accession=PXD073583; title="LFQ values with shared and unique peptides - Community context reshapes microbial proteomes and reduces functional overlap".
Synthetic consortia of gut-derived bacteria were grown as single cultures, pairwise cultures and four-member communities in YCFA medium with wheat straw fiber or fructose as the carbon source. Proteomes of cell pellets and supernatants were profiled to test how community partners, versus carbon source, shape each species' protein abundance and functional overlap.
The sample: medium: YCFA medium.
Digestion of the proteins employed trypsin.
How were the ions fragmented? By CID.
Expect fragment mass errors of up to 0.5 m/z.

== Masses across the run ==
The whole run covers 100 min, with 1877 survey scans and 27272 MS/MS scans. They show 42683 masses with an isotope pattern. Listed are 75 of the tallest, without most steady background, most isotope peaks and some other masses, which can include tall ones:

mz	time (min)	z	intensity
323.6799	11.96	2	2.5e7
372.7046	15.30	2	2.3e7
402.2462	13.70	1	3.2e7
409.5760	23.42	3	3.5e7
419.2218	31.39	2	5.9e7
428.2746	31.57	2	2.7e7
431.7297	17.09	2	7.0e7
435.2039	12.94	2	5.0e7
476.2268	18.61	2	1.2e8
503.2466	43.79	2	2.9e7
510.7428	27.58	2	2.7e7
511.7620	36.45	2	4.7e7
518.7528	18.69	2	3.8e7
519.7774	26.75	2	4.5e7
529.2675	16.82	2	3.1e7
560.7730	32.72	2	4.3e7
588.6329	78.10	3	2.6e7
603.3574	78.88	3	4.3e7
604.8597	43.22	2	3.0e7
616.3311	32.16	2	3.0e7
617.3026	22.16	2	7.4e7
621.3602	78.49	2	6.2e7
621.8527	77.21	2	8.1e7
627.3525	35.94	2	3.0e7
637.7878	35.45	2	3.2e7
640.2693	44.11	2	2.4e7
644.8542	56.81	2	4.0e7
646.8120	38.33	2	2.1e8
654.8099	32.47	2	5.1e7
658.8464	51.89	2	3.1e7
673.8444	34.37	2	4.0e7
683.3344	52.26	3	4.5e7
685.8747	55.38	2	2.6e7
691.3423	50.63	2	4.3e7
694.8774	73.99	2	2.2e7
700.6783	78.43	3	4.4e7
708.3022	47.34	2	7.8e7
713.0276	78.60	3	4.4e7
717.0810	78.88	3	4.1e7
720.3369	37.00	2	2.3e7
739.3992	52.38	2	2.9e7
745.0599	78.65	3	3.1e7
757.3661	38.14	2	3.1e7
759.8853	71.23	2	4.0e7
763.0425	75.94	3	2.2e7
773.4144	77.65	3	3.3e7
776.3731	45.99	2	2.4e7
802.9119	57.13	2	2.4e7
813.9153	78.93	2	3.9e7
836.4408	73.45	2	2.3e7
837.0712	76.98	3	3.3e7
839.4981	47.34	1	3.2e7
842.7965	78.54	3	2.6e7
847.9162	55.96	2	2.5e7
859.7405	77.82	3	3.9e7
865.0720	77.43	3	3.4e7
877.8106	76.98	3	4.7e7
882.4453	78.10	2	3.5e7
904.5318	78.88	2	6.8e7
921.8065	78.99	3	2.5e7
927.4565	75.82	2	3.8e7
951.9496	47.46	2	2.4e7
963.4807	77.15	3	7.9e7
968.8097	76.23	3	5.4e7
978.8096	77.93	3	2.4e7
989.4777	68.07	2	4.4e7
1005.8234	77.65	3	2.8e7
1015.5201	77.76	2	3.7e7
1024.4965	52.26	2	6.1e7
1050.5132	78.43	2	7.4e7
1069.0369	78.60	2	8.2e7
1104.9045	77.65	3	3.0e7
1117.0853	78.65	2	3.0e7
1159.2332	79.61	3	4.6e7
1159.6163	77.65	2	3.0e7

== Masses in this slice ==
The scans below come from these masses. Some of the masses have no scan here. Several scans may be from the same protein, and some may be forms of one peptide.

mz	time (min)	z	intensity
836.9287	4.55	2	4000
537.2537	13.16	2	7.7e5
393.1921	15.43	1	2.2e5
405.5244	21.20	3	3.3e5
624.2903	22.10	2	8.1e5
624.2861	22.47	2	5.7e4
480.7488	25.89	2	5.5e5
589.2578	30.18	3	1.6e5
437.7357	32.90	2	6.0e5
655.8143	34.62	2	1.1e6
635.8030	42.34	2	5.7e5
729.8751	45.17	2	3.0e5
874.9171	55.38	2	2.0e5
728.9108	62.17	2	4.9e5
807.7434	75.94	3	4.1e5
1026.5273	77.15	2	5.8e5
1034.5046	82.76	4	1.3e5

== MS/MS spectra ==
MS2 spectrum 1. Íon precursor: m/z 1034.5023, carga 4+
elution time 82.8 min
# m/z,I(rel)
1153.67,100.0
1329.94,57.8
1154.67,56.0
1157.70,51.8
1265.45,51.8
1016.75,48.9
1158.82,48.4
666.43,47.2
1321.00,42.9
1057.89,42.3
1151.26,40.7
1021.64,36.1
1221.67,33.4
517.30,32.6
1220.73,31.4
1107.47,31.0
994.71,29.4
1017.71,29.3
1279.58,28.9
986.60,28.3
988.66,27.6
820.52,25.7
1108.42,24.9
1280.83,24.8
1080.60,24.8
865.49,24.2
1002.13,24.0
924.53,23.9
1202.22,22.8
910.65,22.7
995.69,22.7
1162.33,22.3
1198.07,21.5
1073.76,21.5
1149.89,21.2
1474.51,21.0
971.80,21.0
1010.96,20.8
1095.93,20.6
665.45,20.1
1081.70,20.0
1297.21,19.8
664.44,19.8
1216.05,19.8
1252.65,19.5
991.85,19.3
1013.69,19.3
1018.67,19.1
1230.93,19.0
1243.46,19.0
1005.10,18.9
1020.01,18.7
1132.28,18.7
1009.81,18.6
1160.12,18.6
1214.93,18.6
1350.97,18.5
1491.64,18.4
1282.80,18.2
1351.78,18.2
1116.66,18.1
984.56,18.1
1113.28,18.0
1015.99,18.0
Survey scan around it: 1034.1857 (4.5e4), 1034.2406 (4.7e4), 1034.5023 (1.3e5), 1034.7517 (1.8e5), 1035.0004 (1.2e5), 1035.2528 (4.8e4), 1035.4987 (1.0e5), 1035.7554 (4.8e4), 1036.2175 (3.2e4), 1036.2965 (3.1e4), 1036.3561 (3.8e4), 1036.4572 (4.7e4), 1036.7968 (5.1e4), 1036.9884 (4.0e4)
Putative peptide: not identified

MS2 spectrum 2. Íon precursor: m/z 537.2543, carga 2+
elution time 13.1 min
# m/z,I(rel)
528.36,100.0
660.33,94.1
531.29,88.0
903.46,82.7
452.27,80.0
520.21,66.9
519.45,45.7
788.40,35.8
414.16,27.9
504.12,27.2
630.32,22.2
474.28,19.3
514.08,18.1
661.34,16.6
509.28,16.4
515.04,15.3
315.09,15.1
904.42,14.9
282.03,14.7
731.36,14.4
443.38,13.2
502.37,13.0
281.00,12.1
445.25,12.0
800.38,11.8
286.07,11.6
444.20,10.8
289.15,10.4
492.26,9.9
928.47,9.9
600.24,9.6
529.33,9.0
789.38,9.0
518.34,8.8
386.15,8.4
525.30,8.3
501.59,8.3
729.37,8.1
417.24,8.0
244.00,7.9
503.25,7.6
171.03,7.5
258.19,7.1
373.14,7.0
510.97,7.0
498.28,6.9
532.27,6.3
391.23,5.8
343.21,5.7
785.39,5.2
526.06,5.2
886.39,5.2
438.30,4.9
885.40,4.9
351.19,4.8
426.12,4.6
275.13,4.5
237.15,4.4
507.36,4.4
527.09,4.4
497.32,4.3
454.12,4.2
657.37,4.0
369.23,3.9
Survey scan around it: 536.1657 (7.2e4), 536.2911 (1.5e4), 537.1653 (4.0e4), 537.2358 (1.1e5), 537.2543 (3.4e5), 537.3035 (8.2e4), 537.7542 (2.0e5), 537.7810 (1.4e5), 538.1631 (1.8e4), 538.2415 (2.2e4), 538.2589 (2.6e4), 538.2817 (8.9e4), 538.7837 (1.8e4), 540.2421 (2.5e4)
Putative peptide: AVDGAEGGQNR
Confidence: 0.99
Could also be: -
Source protein: GTPase Obg (obg, A0A1M5ZGL2, Butyrivibrio fibrisolvens)
Peak annotations:
| m/z | ion |
|---|---|
| 528.36 | prec-H2O++ |
| 660.33 | y_6 |
| 531.29 | y_5 |
| 903.46 | y_9 |
| 452.27 | y_9++ |
| 788.40 | y_8 |
| 414.16 | b_5 |
| 474.28 | y_4 |
| 661.34 | y_6 isotope |
| 904.42 | y_9 isotope |
| 731.36 | y_7 |
| 286.07 | b_3 |
| 289.15 | y_2 |
| 600.24 | b_7 |
| 789.38 | y_8 isotope |
| 525.30 | b_6-H2O |
| 417.24 | y_3 |
| 171.03 | b_2 |
| 258.19 | a_3 |
| 532.27 | y_5 isotope |
| 343.21 | b_4 |
| 785.39 | b_9 |
| 886.39 | y_9-NH3 |
| 885.40 | y_9-H2O |
| 657.37 | b_8 |

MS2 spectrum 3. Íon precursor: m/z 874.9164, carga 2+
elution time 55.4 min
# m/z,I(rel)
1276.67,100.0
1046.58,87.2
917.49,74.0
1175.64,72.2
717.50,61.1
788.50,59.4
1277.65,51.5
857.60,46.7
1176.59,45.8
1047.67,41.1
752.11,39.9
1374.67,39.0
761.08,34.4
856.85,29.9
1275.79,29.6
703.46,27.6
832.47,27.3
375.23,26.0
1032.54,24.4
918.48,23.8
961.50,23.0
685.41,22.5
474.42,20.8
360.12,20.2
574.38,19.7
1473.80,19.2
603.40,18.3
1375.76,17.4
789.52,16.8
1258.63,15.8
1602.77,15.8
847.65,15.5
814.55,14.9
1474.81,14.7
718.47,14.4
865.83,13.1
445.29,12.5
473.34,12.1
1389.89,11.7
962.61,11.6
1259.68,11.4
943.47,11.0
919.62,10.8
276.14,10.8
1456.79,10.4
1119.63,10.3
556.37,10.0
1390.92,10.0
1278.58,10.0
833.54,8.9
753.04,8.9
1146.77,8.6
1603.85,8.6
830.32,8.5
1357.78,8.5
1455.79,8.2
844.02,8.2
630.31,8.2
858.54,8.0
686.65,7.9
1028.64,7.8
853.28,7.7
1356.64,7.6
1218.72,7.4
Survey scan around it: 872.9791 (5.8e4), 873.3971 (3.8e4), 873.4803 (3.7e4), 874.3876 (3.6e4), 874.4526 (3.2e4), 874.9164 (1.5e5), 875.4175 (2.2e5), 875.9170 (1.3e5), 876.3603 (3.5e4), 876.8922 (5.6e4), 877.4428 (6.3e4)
Putative peptide: LDMLTEEEANEVVEK
Confidence: 0.99
Could also be: -
Source protein: GTPase Obg (obg, A0A1M5ZGL2, Butyrivibrio fibrisolvens)
Peak annotations:
| m/z | ion |
|---|---|
| 1276.67 | y_11 |
| 1046.58 | y_9 |
| 917.49 | y_8 |
| 1175.64 | y_10 |
| 717.50 | y_6 |
| 788.50 | y_7 |
| 1277.65 | y_11 isotope |
| 1176.59 | y_10 isotope |
| 1047.67 | y_9 isotope |
| 752.11 | y_13-H2O++ |
| 1374.67 | b_12 |
| 761.08 | y_13++ |
| 703.46 | b_6 |
| 832.47 | b_7 |
| 375.23 | y_3 |
| 1032.54 | b_9 |
| 918.48 | y_8 isotope |
| 961.50 | b_8 |
| 685.41 | b_6-H2O |
| 474.42 | y_4 |
| 360.12 | b_3 |
| 574.38 | b_5 |
| 1473.80 | b_13 |
| 603.40 | y_5 |
| 1375.76 | b_12 isotope |
| 789.52 | y_7 isotope |
| 1258.63 | b_11-NH3 or y_11-H2O |
| 1602.77 | b_14 |
| 1474.81 | b_13 isotope |
| 718.47 | y_6 isotope |
| 865.83 | prec-H2O++ |
| 445.29 | a_4 |
| 473.34 | b_4 |
| 1389.89 | y_12 |
| 962.61 | b_8 isotope |
| 943.47 | b_8-H2O |
| 276.14 | y_2 |
| 1456.79 | b_13-NH3 |
| 556.37 | b_5-H2O |
| 1390.92 | y_12 isotope |
| 833.54 | b_7 isotope |
| 1603.85 | b_14 isotope |
| 1455.79 | b_13-H2O |
| 1028.64 | y_9-H2O |
| 1356.64 | b_12-H2O |

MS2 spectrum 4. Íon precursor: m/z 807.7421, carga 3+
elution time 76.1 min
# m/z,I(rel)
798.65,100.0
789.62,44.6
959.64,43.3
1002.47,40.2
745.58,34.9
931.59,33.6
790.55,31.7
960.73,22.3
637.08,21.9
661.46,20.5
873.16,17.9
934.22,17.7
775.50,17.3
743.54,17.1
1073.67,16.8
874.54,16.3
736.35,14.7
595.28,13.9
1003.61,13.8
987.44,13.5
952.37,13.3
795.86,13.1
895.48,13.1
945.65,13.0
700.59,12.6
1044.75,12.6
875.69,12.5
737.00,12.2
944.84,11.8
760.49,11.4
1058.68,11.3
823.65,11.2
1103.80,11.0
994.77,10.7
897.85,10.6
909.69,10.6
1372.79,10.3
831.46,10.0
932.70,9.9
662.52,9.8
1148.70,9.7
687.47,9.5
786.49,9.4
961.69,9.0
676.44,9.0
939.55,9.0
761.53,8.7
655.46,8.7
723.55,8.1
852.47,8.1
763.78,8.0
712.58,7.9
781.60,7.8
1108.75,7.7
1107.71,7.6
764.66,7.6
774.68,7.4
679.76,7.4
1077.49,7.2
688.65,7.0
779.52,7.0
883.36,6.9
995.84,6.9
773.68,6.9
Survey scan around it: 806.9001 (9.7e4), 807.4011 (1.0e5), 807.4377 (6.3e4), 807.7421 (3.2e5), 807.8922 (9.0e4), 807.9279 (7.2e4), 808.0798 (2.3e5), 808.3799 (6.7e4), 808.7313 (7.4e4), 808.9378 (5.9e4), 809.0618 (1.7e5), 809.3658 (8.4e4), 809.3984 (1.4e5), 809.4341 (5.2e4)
Putative peptide: VANYHFTTLTPMLGVVDLDDAK as its M+1 isotope
Confidence: 0.90
Could also be: -
Source protein: GTPase Obg (obg, A0A1M5ZGL2, Butyrivibrio fibrisolvens)
Peak annotations:
| m/z | ion |
|---|---|
| 745.58 | b_13++ |
| 931.59 | y_9 |
| 637.08 | y_12++ |
| 873.16 | b_16++ |
| 775.50 | y_7 |
| 874.54 | y_8 |
| 987.44 | b_18++ or y_18++ |
| 1044.75 | y_10 or b_19++ |
| 823.65 | b_15++ |
| 932.70 | y_9 isotope |
| 1148.70 | b_10 |
| 687.47 | y_13++ |
| 676.44 | y_6 |

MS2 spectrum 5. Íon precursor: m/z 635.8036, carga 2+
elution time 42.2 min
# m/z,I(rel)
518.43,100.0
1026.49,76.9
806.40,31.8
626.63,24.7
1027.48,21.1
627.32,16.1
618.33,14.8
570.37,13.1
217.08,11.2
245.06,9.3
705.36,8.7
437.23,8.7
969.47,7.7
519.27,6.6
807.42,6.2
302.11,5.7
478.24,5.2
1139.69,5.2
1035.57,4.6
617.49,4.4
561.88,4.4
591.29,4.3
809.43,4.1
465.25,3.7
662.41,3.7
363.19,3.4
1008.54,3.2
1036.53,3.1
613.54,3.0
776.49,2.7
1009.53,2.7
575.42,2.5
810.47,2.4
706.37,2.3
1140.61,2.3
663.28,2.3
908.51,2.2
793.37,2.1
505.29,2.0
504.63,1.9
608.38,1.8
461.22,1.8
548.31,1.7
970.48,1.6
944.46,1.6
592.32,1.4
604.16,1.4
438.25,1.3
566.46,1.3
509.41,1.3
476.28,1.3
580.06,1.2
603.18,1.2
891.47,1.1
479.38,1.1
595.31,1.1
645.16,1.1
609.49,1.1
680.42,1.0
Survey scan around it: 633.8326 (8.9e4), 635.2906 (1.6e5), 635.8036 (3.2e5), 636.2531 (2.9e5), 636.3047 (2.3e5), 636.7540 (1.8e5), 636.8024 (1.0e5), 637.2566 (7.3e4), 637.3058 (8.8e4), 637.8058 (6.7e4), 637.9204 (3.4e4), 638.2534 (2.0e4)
Putative peptide: MLGYTNLDSEK
Confidence: 0.99
Could also be: -
Source protein: GTPase Obg (obg, A0A1M5ZGL2, Butyrivibrio fibrisolvens)
Peak annotations:
| m/z | ion |
|---|---|
| 1026.49 | y_9 |
| 806.40 | y_7 |
| 626.63 | prec-H2O++ |
| 1027.48 | y_9 isotope |
| 570.37 | y_10++ |
| 217.08 | a_2 |
| 245.06 | b_2 |
| 705.36 | y_6 |
| 437.23 | a_4 |
| 969.47 | y_8 |
| 807.42 | y_7 isotope |
| 302.11 | b_3 |
| 478.24 | y_4 |
| 1139.69 | y_10 |
| 591.29 | y_5 |
| 465.25 | b_4 |
| 662.41 | b_6-H2O |
| 363.19 | y_3 |
| 1008.54 | y_9-H2O |
| 776.49 | b_7-NH3 |
| 706.37 | y_6 isotope |
| 1140.61 | y_10 isotope |
| 908.51 | b_8 |
| 793.37 | b_7 |
| 548.31 | b_5-H2O |
| 970.48 | y_8 isotope |
| 592.32 | y_5 isotope |
| 479.38 | y_4 isotope |

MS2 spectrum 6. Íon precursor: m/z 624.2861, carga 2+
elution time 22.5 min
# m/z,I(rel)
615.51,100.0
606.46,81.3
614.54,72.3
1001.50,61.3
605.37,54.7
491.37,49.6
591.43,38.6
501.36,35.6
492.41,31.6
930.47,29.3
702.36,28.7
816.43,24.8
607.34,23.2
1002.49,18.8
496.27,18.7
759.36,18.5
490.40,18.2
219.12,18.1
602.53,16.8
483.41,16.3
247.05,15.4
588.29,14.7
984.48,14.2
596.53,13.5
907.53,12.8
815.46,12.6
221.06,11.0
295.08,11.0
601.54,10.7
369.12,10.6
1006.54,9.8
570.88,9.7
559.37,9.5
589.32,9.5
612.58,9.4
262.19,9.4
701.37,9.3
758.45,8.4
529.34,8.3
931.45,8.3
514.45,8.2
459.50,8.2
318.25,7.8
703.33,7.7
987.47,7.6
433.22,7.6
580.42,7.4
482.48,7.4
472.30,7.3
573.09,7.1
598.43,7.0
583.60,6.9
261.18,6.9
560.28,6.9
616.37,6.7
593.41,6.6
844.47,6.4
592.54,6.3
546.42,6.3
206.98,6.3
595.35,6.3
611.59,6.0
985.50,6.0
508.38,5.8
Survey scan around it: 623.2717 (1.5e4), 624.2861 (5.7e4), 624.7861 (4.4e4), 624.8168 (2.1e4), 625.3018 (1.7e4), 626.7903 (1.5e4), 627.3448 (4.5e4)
Putative peptide: FVANGGPN(+0.98)GGDGGK
Confidence: 0.95
Could also be: -
Source protein: GTPase Obg (obg, A0A1M5ZGL2, Butyrivibrio fibrisolvens)
Peak annotations:
| m/z | ion |
|---|---|
| 615.51 | prec-H2O++ |
| 1001.50 | y_12 |
| 605.37 | y_7 |
| 501.36 | y_12++ |
| 930.47 | y_11 |
| 702.36 | y_8 |
| 816.43 | y_10 |
| 1002.49 | y_12 isotope |
| 759.36 | y_9 |
| 490.40 | y_6 |
| 219.12 | a_2 |
| 588.29 | y_7-NH3 |
| 984.48 | y_12-NH3 |
| 815.46 | b_9 |
| 758.45 | b_8 |
| 529.34 | b_6-NH3 |
| 931.45 | y_11 isotope |
| 318.25 | b_3 |
| 703.33 | y_8 isotope |
| 987.47 | b_11 |
| 433.22 | y_5 |
| 261.18 | y_3 |
| 844.47 | a_10 |
| 546.42 | b_6 |
| 985.50 | y_12-NH3 isotope |

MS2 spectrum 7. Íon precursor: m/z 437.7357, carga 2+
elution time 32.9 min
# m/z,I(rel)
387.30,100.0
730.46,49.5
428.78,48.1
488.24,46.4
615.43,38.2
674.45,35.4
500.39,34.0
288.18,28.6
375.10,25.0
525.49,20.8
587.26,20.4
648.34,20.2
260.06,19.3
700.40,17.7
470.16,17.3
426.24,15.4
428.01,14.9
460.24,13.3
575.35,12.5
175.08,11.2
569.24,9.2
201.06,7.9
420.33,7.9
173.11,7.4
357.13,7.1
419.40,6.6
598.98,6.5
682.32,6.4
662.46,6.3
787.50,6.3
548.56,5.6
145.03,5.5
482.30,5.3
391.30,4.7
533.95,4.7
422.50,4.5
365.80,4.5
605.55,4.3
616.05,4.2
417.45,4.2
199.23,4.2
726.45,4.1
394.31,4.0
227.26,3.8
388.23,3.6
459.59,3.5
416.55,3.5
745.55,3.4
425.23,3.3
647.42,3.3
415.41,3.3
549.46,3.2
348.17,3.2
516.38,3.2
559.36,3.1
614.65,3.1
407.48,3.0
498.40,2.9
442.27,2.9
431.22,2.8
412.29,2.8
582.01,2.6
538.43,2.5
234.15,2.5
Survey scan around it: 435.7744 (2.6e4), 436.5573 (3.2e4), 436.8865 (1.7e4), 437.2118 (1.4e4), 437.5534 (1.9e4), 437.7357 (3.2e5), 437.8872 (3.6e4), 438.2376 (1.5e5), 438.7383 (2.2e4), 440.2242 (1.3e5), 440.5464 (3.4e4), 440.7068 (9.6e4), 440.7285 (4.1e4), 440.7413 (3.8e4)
Putative peptide: SGDDIVLR
Confidence: 0.99
Could also be: -
Source protein: GTPase Obg (obg, A0A1M5ZGL2, Butyrivibrio fibrisolvens)
Peak annotations:
| m/z | ion |
|---|---|
| 387.30 | y_3 |
| 730.46 | y_6 |
| 428.78 | prec-H2O++ |
| 488.24 | b_5 |
| 615.43 | y_5 |
| 500.39 | y_4 |
| 288.18 | y_2 |
| 375.10 | b_4 |
| 587.26 | b_6 |
| 260.06 | b_3 |
| 700.40 | b_7 |
| 470.16 | b_5-H2O |
| 460.24 | a_5 |
| 175.08 | y_1 |
| 569.24 | b_6-H2O |
| 357.13 | b_4-H2O |
| 682.32 | b_7-H2O |
| 787.50 | y_7 |
| 145.03 | b_2 |
| 388.23 | y_3 isotope |

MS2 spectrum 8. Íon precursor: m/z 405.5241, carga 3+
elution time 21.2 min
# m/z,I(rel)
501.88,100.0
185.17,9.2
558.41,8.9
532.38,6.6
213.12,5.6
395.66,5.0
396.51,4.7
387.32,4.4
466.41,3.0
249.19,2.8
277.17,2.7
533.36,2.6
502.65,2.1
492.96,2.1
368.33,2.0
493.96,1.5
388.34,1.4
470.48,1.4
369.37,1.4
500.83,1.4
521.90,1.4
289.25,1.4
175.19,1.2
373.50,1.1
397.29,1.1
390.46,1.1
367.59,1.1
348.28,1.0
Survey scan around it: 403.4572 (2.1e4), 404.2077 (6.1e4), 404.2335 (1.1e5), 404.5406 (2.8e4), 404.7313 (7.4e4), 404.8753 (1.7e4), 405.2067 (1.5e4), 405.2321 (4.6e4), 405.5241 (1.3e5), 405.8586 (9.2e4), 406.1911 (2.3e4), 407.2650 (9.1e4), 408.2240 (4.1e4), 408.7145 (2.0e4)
Putative peptide: VIADMSGDNHR
Confidence: 0.90
Could also be: -
Source protein: GTPase Obg (obg, A0A1M5ZGL2, Butyrivibrio fibrisolvens)
Peak annotations:
| m/z | ion |
|---|---|
| 501.88 | y_9++ |
| 185.17 | a_2 |
| 558.41 | y_10++ |
| 213.12 | b_2 |
| 466.41 | y_8++ |

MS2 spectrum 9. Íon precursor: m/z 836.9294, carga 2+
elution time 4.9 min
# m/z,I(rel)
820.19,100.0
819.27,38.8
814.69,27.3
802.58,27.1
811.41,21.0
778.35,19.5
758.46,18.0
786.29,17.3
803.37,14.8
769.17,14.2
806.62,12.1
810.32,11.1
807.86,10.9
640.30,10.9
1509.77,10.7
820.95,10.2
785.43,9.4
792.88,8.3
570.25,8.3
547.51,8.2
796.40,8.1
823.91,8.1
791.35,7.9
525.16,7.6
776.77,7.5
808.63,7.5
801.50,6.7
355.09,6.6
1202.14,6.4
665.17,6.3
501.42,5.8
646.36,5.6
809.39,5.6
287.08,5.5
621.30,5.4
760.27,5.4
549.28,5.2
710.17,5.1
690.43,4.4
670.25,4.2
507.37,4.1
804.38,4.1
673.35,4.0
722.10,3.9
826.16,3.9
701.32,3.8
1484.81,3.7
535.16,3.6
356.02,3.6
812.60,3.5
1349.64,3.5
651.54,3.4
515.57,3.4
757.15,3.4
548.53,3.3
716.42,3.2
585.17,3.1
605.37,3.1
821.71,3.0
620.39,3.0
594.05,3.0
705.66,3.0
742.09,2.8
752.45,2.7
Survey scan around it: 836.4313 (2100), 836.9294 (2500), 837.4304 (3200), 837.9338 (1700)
Putative peptide: no reliable match

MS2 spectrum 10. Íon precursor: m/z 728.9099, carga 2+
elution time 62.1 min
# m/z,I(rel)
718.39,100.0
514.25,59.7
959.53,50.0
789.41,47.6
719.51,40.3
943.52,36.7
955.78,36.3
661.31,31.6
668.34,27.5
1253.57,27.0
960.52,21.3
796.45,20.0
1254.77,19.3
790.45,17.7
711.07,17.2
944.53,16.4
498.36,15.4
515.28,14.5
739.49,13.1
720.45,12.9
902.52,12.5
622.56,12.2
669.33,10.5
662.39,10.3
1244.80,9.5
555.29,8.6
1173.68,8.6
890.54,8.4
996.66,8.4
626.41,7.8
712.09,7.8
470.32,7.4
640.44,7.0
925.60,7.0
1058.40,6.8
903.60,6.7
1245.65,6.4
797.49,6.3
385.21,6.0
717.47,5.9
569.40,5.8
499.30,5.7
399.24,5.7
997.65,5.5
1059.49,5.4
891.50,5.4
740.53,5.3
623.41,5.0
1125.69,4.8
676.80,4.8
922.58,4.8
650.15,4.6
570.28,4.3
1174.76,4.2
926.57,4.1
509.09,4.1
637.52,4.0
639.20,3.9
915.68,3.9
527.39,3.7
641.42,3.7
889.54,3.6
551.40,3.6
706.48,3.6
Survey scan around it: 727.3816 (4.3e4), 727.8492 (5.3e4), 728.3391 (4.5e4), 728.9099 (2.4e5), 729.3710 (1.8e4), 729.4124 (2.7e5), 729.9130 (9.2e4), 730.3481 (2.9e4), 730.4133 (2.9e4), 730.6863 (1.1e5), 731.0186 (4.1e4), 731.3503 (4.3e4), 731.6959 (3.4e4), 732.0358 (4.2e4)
Putative peptide: VIADVGLAGFPNVGK
Confidence: 0.99
Could also be: -
Source protein: GTPase Obg (obg, A0A1M5ZGL2, Butyrivibrio fibrisolvens)
Peak annotations:
| m/z | ion |
|---|---|
| 718.39 | y_7 |
| 514.25 | y_5 |
| 959.53 | y_10 |
| 789.41 | y_8 |
| 719.51 | y_7 isotope |
| 943.52 | b_10 |
| 661.31 | y_6 |
| 668.34 | b_7 |
| 1253.57 | b_13 |
| 960.52 | y_10 isotope |
| 796.45 | b_9 |
| 1254.77 | b_13 isotope |
| 790.45 | y_8 isotope |
| 944.53 | b_10 isotope |
| 498.36 | b_5 |
| 515.28 | y_5 isotope |
| 739.49 | b_8 |
| 902.52 | y_9 |
| 669.33 | b_7 isotope |
| 662.39 | y_6 isotope |
| 1244.80 | y_13 |
| 555.29 | b_6 |
| 1173.68 | y_12 |
| 470.32 | a_5 |
| 640.44 | a_7 |
| 925.60 | b_10-H2O |
| 903.60 | y_9 isotope |
| 1245.65 | y_13 isotope |
| 797.49 | b_9 isotope |
| 499.30 | b_5 isotope |
| 740.53 | b_8 isotope |
| 1174.76 | y_12 isotope |
| 926.57 | b_10-H2O isotope |
| 527.39 | a_6 |

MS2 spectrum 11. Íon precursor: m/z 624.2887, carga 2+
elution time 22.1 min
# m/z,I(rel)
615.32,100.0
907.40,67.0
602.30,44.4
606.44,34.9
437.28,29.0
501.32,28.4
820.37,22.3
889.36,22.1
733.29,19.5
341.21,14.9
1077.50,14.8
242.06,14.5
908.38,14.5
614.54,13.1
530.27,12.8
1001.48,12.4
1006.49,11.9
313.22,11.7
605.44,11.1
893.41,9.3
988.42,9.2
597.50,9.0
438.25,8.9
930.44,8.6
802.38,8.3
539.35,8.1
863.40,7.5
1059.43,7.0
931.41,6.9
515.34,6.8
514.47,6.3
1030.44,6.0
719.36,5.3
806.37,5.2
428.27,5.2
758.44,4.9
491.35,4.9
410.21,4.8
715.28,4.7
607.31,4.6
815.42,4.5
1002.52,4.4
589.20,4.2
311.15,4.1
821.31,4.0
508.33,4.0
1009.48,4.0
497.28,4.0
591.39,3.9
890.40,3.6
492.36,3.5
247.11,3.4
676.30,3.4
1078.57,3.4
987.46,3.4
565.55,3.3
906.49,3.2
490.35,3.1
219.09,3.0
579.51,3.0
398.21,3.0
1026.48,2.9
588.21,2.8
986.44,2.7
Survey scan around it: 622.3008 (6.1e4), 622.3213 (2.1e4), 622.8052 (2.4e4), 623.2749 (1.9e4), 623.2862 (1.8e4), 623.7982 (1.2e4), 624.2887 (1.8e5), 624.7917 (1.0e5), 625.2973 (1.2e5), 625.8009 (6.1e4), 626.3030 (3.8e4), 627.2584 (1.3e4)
Putative peptide: FVAN(+0.98)GGPNGGDGGK
Confidence: 0.40
Could also be: -
Source protein: GTPase Obg (obg, A0A1M5ZGL2, Butyrivibrio fibrisolvens), if the peptide is right
Peak annotations:
| m/z | ion |
|---|---|
| 615.32 | prec-H2O++ |
| 501.32 | y_12++ |
| 530.27 | b_6-NH3 |
| 1001.48 | y_12 |
| 930.44 | y_11 |
| 1002.52 | y_12 isotope |
| 247.11 | b_2 |
| 987.46 | b_11 |
| 219.09 | a_2 |
| 1026.48 | b_12-H2O |

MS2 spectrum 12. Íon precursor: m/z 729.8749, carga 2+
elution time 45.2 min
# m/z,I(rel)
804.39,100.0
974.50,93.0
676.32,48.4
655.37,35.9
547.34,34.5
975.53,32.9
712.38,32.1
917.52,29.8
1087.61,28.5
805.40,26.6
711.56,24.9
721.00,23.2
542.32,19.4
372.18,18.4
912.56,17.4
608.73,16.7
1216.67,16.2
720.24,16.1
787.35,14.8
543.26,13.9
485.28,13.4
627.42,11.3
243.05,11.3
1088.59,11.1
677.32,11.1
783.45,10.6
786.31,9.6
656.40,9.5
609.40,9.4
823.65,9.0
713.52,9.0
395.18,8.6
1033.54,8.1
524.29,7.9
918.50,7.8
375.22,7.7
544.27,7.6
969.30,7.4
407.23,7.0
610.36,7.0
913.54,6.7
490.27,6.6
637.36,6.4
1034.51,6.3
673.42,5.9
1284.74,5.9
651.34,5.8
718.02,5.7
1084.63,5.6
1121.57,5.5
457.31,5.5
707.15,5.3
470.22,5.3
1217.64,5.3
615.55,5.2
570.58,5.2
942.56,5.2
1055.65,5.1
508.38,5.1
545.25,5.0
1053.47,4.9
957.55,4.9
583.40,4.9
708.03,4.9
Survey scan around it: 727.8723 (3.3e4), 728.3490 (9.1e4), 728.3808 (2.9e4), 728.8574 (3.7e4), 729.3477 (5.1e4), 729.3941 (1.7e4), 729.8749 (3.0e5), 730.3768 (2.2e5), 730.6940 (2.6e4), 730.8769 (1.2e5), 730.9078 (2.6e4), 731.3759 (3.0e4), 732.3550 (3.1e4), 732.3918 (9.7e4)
Putative peptide: LEELGIQEGDTVR
Confidence: 0.99
Could also be: -
Source protein: GTPase Obg (obg, A0A1M5ZGL2, Butyrivibrio fibrisolvens)
Peak annotations:
| m/z | ion |
|---|---|
| 804.39 | y_7 |
| 974.50 | y_9 |
| 676.32 | y_6 |
| 655.37 | b_6 |
| 547.34 | y_5 |
| 975.53 | y_9 isotope |
| 917.52 | y_8 |
| 1087.61 | y_10 |
| 805.40 | y_7 isotope |
| 721.00 | prec-H2O++ |
| 542.32 | b_5 |
| 372.18 | b_3 |
| 912.56 | b_8 |
| 608.73 | y_11++ |
| 1216.67 | y_11 |
| 787.35 | y_7-NH3 |
| 485.28 | b_4 |
| 627.42 | a_6 |
| 243.05 | b_2 |
| 1088.59 | y_10 isotope |
| 677.32 | y_6 isotope |
| 783.45 | b_7 |
| 786.31 | y_7-H2O |
| 656.40 | b_6 isotope |
| 524.29 | b_5-H2O |
| 918.50 | y_8 isotope |
| 375.22 | y_3 |
| 913.54 | b_8 isotope |
| 490.27 | y_4 |
| 637.36 | b_6-H2O |
| 673.42 | y_12++ |
| 1284.74 | b_12 |
| 1084.63 | b_10 |
| 457.31 | a_4 |
| 1217.64 | y_11 isotope |
| 957.55 | y_9-NH3 |

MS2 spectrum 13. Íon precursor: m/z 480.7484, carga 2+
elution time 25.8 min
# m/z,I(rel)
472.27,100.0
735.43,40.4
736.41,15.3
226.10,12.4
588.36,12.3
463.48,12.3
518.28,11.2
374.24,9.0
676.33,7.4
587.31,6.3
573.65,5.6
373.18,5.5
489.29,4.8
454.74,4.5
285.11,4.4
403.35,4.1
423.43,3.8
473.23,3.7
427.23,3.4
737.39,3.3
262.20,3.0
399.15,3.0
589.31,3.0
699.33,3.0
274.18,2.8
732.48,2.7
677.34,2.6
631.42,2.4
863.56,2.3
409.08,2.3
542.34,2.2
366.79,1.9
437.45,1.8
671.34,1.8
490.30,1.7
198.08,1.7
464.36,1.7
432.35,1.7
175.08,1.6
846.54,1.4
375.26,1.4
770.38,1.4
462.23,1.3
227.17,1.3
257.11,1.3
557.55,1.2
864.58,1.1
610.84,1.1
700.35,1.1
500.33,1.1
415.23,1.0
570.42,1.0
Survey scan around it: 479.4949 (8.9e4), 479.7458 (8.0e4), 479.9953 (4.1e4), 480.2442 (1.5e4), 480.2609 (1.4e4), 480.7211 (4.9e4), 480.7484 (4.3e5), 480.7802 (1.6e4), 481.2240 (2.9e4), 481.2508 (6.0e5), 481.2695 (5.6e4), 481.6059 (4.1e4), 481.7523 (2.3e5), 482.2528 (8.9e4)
Putative peptide: PQFVDQAR
Confidence: 0.99
Could also be: -
Source protein: GTPase Obg (obg, A0A1M5ZGL2, Butyrivibrio fibrisolvens)
Peak annotations:
| m/z | ion |
|---|---|
| 735.43 | y_6 |
| 736.41 | y_6 isotope |
| 226.10 | b_2 |
| 588.36 | y_5 |
| 374.24 | y_3 |
| 587.31 | b_5 |
| 373.18 | b_3 |
| 489.29 | y_4 |
| 589.31 | y_5 isotope |
| 863.56 | y_7 |
| 490.30 | y_4 isotope |
| 375.26 | y_3 isotope |
| 864.58 | y_7 isotope |

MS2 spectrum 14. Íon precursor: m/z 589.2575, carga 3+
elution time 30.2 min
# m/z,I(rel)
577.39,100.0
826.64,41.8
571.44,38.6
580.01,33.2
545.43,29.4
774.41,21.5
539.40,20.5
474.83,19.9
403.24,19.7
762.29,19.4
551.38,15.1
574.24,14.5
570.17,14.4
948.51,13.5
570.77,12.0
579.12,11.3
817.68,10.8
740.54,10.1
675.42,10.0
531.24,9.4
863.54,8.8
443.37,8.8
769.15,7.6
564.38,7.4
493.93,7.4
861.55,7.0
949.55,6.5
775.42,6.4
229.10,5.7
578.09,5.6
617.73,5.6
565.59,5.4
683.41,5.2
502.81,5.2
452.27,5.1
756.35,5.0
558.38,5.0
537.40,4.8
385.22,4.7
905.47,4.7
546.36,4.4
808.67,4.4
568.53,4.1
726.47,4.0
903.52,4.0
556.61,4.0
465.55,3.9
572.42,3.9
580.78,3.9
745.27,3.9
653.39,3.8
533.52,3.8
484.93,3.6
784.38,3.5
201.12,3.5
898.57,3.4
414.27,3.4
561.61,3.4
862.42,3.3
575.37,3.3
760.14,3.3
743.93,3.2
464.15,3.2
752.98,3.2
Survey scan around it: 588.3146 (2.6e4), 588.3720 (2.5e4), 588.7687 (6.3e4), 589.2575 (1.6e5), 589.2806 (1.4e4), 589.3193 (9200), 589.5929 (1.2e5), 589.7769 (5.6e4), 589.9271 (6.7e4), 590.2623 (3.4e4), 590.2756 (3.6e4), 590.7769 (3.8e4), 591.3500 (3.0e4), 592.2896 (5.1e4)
Putative peptide: GGN(+0.98)GNMHYATSTMQAPK
Confidence: 0.55
Could also be: GGNGN(+0.98)MHYATSTMQAPK - 0.35
Same sequence; the site is what is uncertain.
Source protein: GTPase Obg (obg, A0A1M5ZGL2, Butyrivibrio fibrisolvens)
Peak annotations for the leading candidate:
| m/z | ion |
|---|---|
| 826.64 | y_15++ |
| 762.29 | y_7 or b_15++ |
| 551.38 | y_15+++ |
| 574.24 | y_5 |
| 740.54 | y_13++ |
| 675.42 | y_6 |
| 863.54 | y_8 |
| 443.37 | y_4 |
| 683.41 | y_12++ |
| 502.81 | b_10++ |
| 452.27 | b_9++ |
| 726.47 | b_14++ |
| 903.52 | b_9 |
| 575.37 | y_5 isotope |

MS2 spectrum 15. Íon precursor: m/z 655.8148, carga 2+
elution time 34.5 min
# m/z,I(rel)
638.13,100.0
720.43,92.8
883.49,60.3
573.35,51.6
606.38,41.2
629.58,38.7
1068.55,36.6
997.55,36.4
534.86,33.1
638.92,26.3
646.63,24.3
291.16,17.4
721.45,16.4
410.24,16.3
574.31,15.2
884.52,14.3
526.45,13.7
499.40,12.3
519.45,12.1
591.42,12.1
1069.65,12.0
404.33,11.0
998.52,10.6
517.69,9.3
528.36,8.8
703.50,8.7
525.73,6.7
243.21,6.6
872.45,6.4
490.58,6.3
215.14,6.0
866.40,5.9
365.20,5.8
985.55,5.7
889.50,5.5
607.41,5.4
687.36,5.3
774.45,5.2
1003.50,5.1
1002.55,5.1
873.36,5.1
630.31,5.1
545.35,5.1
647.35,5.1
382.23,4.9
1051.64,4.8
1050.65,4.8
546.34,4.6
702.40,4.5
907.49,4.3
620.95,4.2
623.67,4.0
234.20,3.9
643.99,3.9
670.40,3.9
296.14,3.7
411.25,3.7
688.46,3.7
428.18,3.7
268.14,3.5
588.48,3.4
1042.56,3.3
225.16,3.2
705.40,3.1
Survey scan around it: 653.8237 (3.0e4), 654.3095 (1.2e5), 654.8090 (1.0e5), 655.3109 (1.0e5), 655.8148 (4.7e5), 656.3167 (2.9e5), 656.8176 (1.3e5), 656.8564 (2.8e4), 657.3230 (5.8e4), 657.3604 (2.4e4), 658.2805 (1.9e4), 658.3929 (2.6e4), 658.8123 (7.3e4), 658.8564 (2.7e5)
Putative peptide: ELANYNSDLGSK
Confidence: 0.99
Could also be: -
Source protein: GTPase Obg (obg, A0A1M5ZGL2, Butyrivibrio fibrisolvens)
Peak annotations:
| m/z | ion |
|---|---|
| 720.43 | y_7 |
| 883.49 | y_8 |
| 573.35 | b_5-H2O |
| 606.38 | y_6 |
| 1068.55 | y_10 |
| 997.55 | y_9 |
| 534.86 | y_10++ |
| 291.16 | y_3 |
| 721.45 | y_7 isotope |
| 410.24 | b_4-H2O |
| 884.52 | y_8 isotope |
| 499.40 | y_9++ |
| 519.45 | y_5 |
| 591.42 | b_5 or y_11++ |
| 1069.65 | y_10 isotope |
| 404.33 | y_4 |
| 998.52 | y_9 isotope |
| 243.21 | b_2 |
| 215.14 | a_2 |
| 866.40 | y_8-NH3 |
| 889.50 | b_8-H2O |
| 607.41 | y_6 isotope |
| 687.36 | b_6-H2O |
| 774.45 | b_7-H2O |
| 1003.50 | b_9-NH3 |
| 1002.55 | b_9-H2O |
| 1051.64 | y_10-NH3 |
| 1050.65 | y_10-H2O |
| 702.40 | y_7-H2O |
| 907.49 | b_8 |
| 234.20 | y_2 |
| 296.14 | b_3-H2O |
| 428.18 | b_4 |
| 225.16 | b_2-H2O |
| 705.40 | b_6 |

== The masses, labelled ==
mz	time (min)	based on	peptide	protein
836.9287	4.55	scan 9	not assigned	-
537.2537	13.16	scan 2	AVDGAEGGQNR	obg
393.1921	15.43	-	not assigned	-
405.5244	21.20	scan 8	VIADMSGDNHR	obg
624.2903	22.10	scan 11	FVAN(+0.98)GGPNGGDGGK (only a guess)	obg, if the peptide is right
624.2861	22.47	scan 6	FVANGGPN(+0.98)GGDGGK	obg
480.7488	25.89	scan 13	PQFVDQAR	obg
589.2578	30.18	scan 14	GGN(+0.98)GNMHYATSTMQAPK (site uncertain)	obg
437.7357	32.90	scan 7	SGDDIVLR	obg
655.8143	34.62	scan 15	ELANYNSDLGSK	obg
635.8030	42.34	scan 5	MLGYTNLDSEK	obg
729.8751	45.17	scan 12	LEELGIQEGDTVR	obg
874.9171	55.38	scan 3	LDMLTEEEANEVVEK	obg
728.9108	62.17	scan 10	VIADVGLAGFPNVGK	obg
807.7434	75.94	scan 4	VANYHFTTLTPMLGVVDLDDAK as its M+1 isotope	obg
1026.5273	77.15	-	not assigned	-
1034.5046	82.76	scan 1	not assigned	-

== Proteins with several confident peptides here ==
- Scans 2, 3, 4, 5, 6, 7, 8, 10, 12, 13, 14 and 15: 12 peptides of GTPase Obg (obg, A0A1M5ZGL2, Butyrivibrio fibrisolvens). These scans cover residues 2-9, 29-42, 68-78, 83-90, 105-115, 124-140, 159-173, 187-208, 266-277, 286-300, 382-392 and 410-422 of its 458 residues. Scan 11 may belong here too.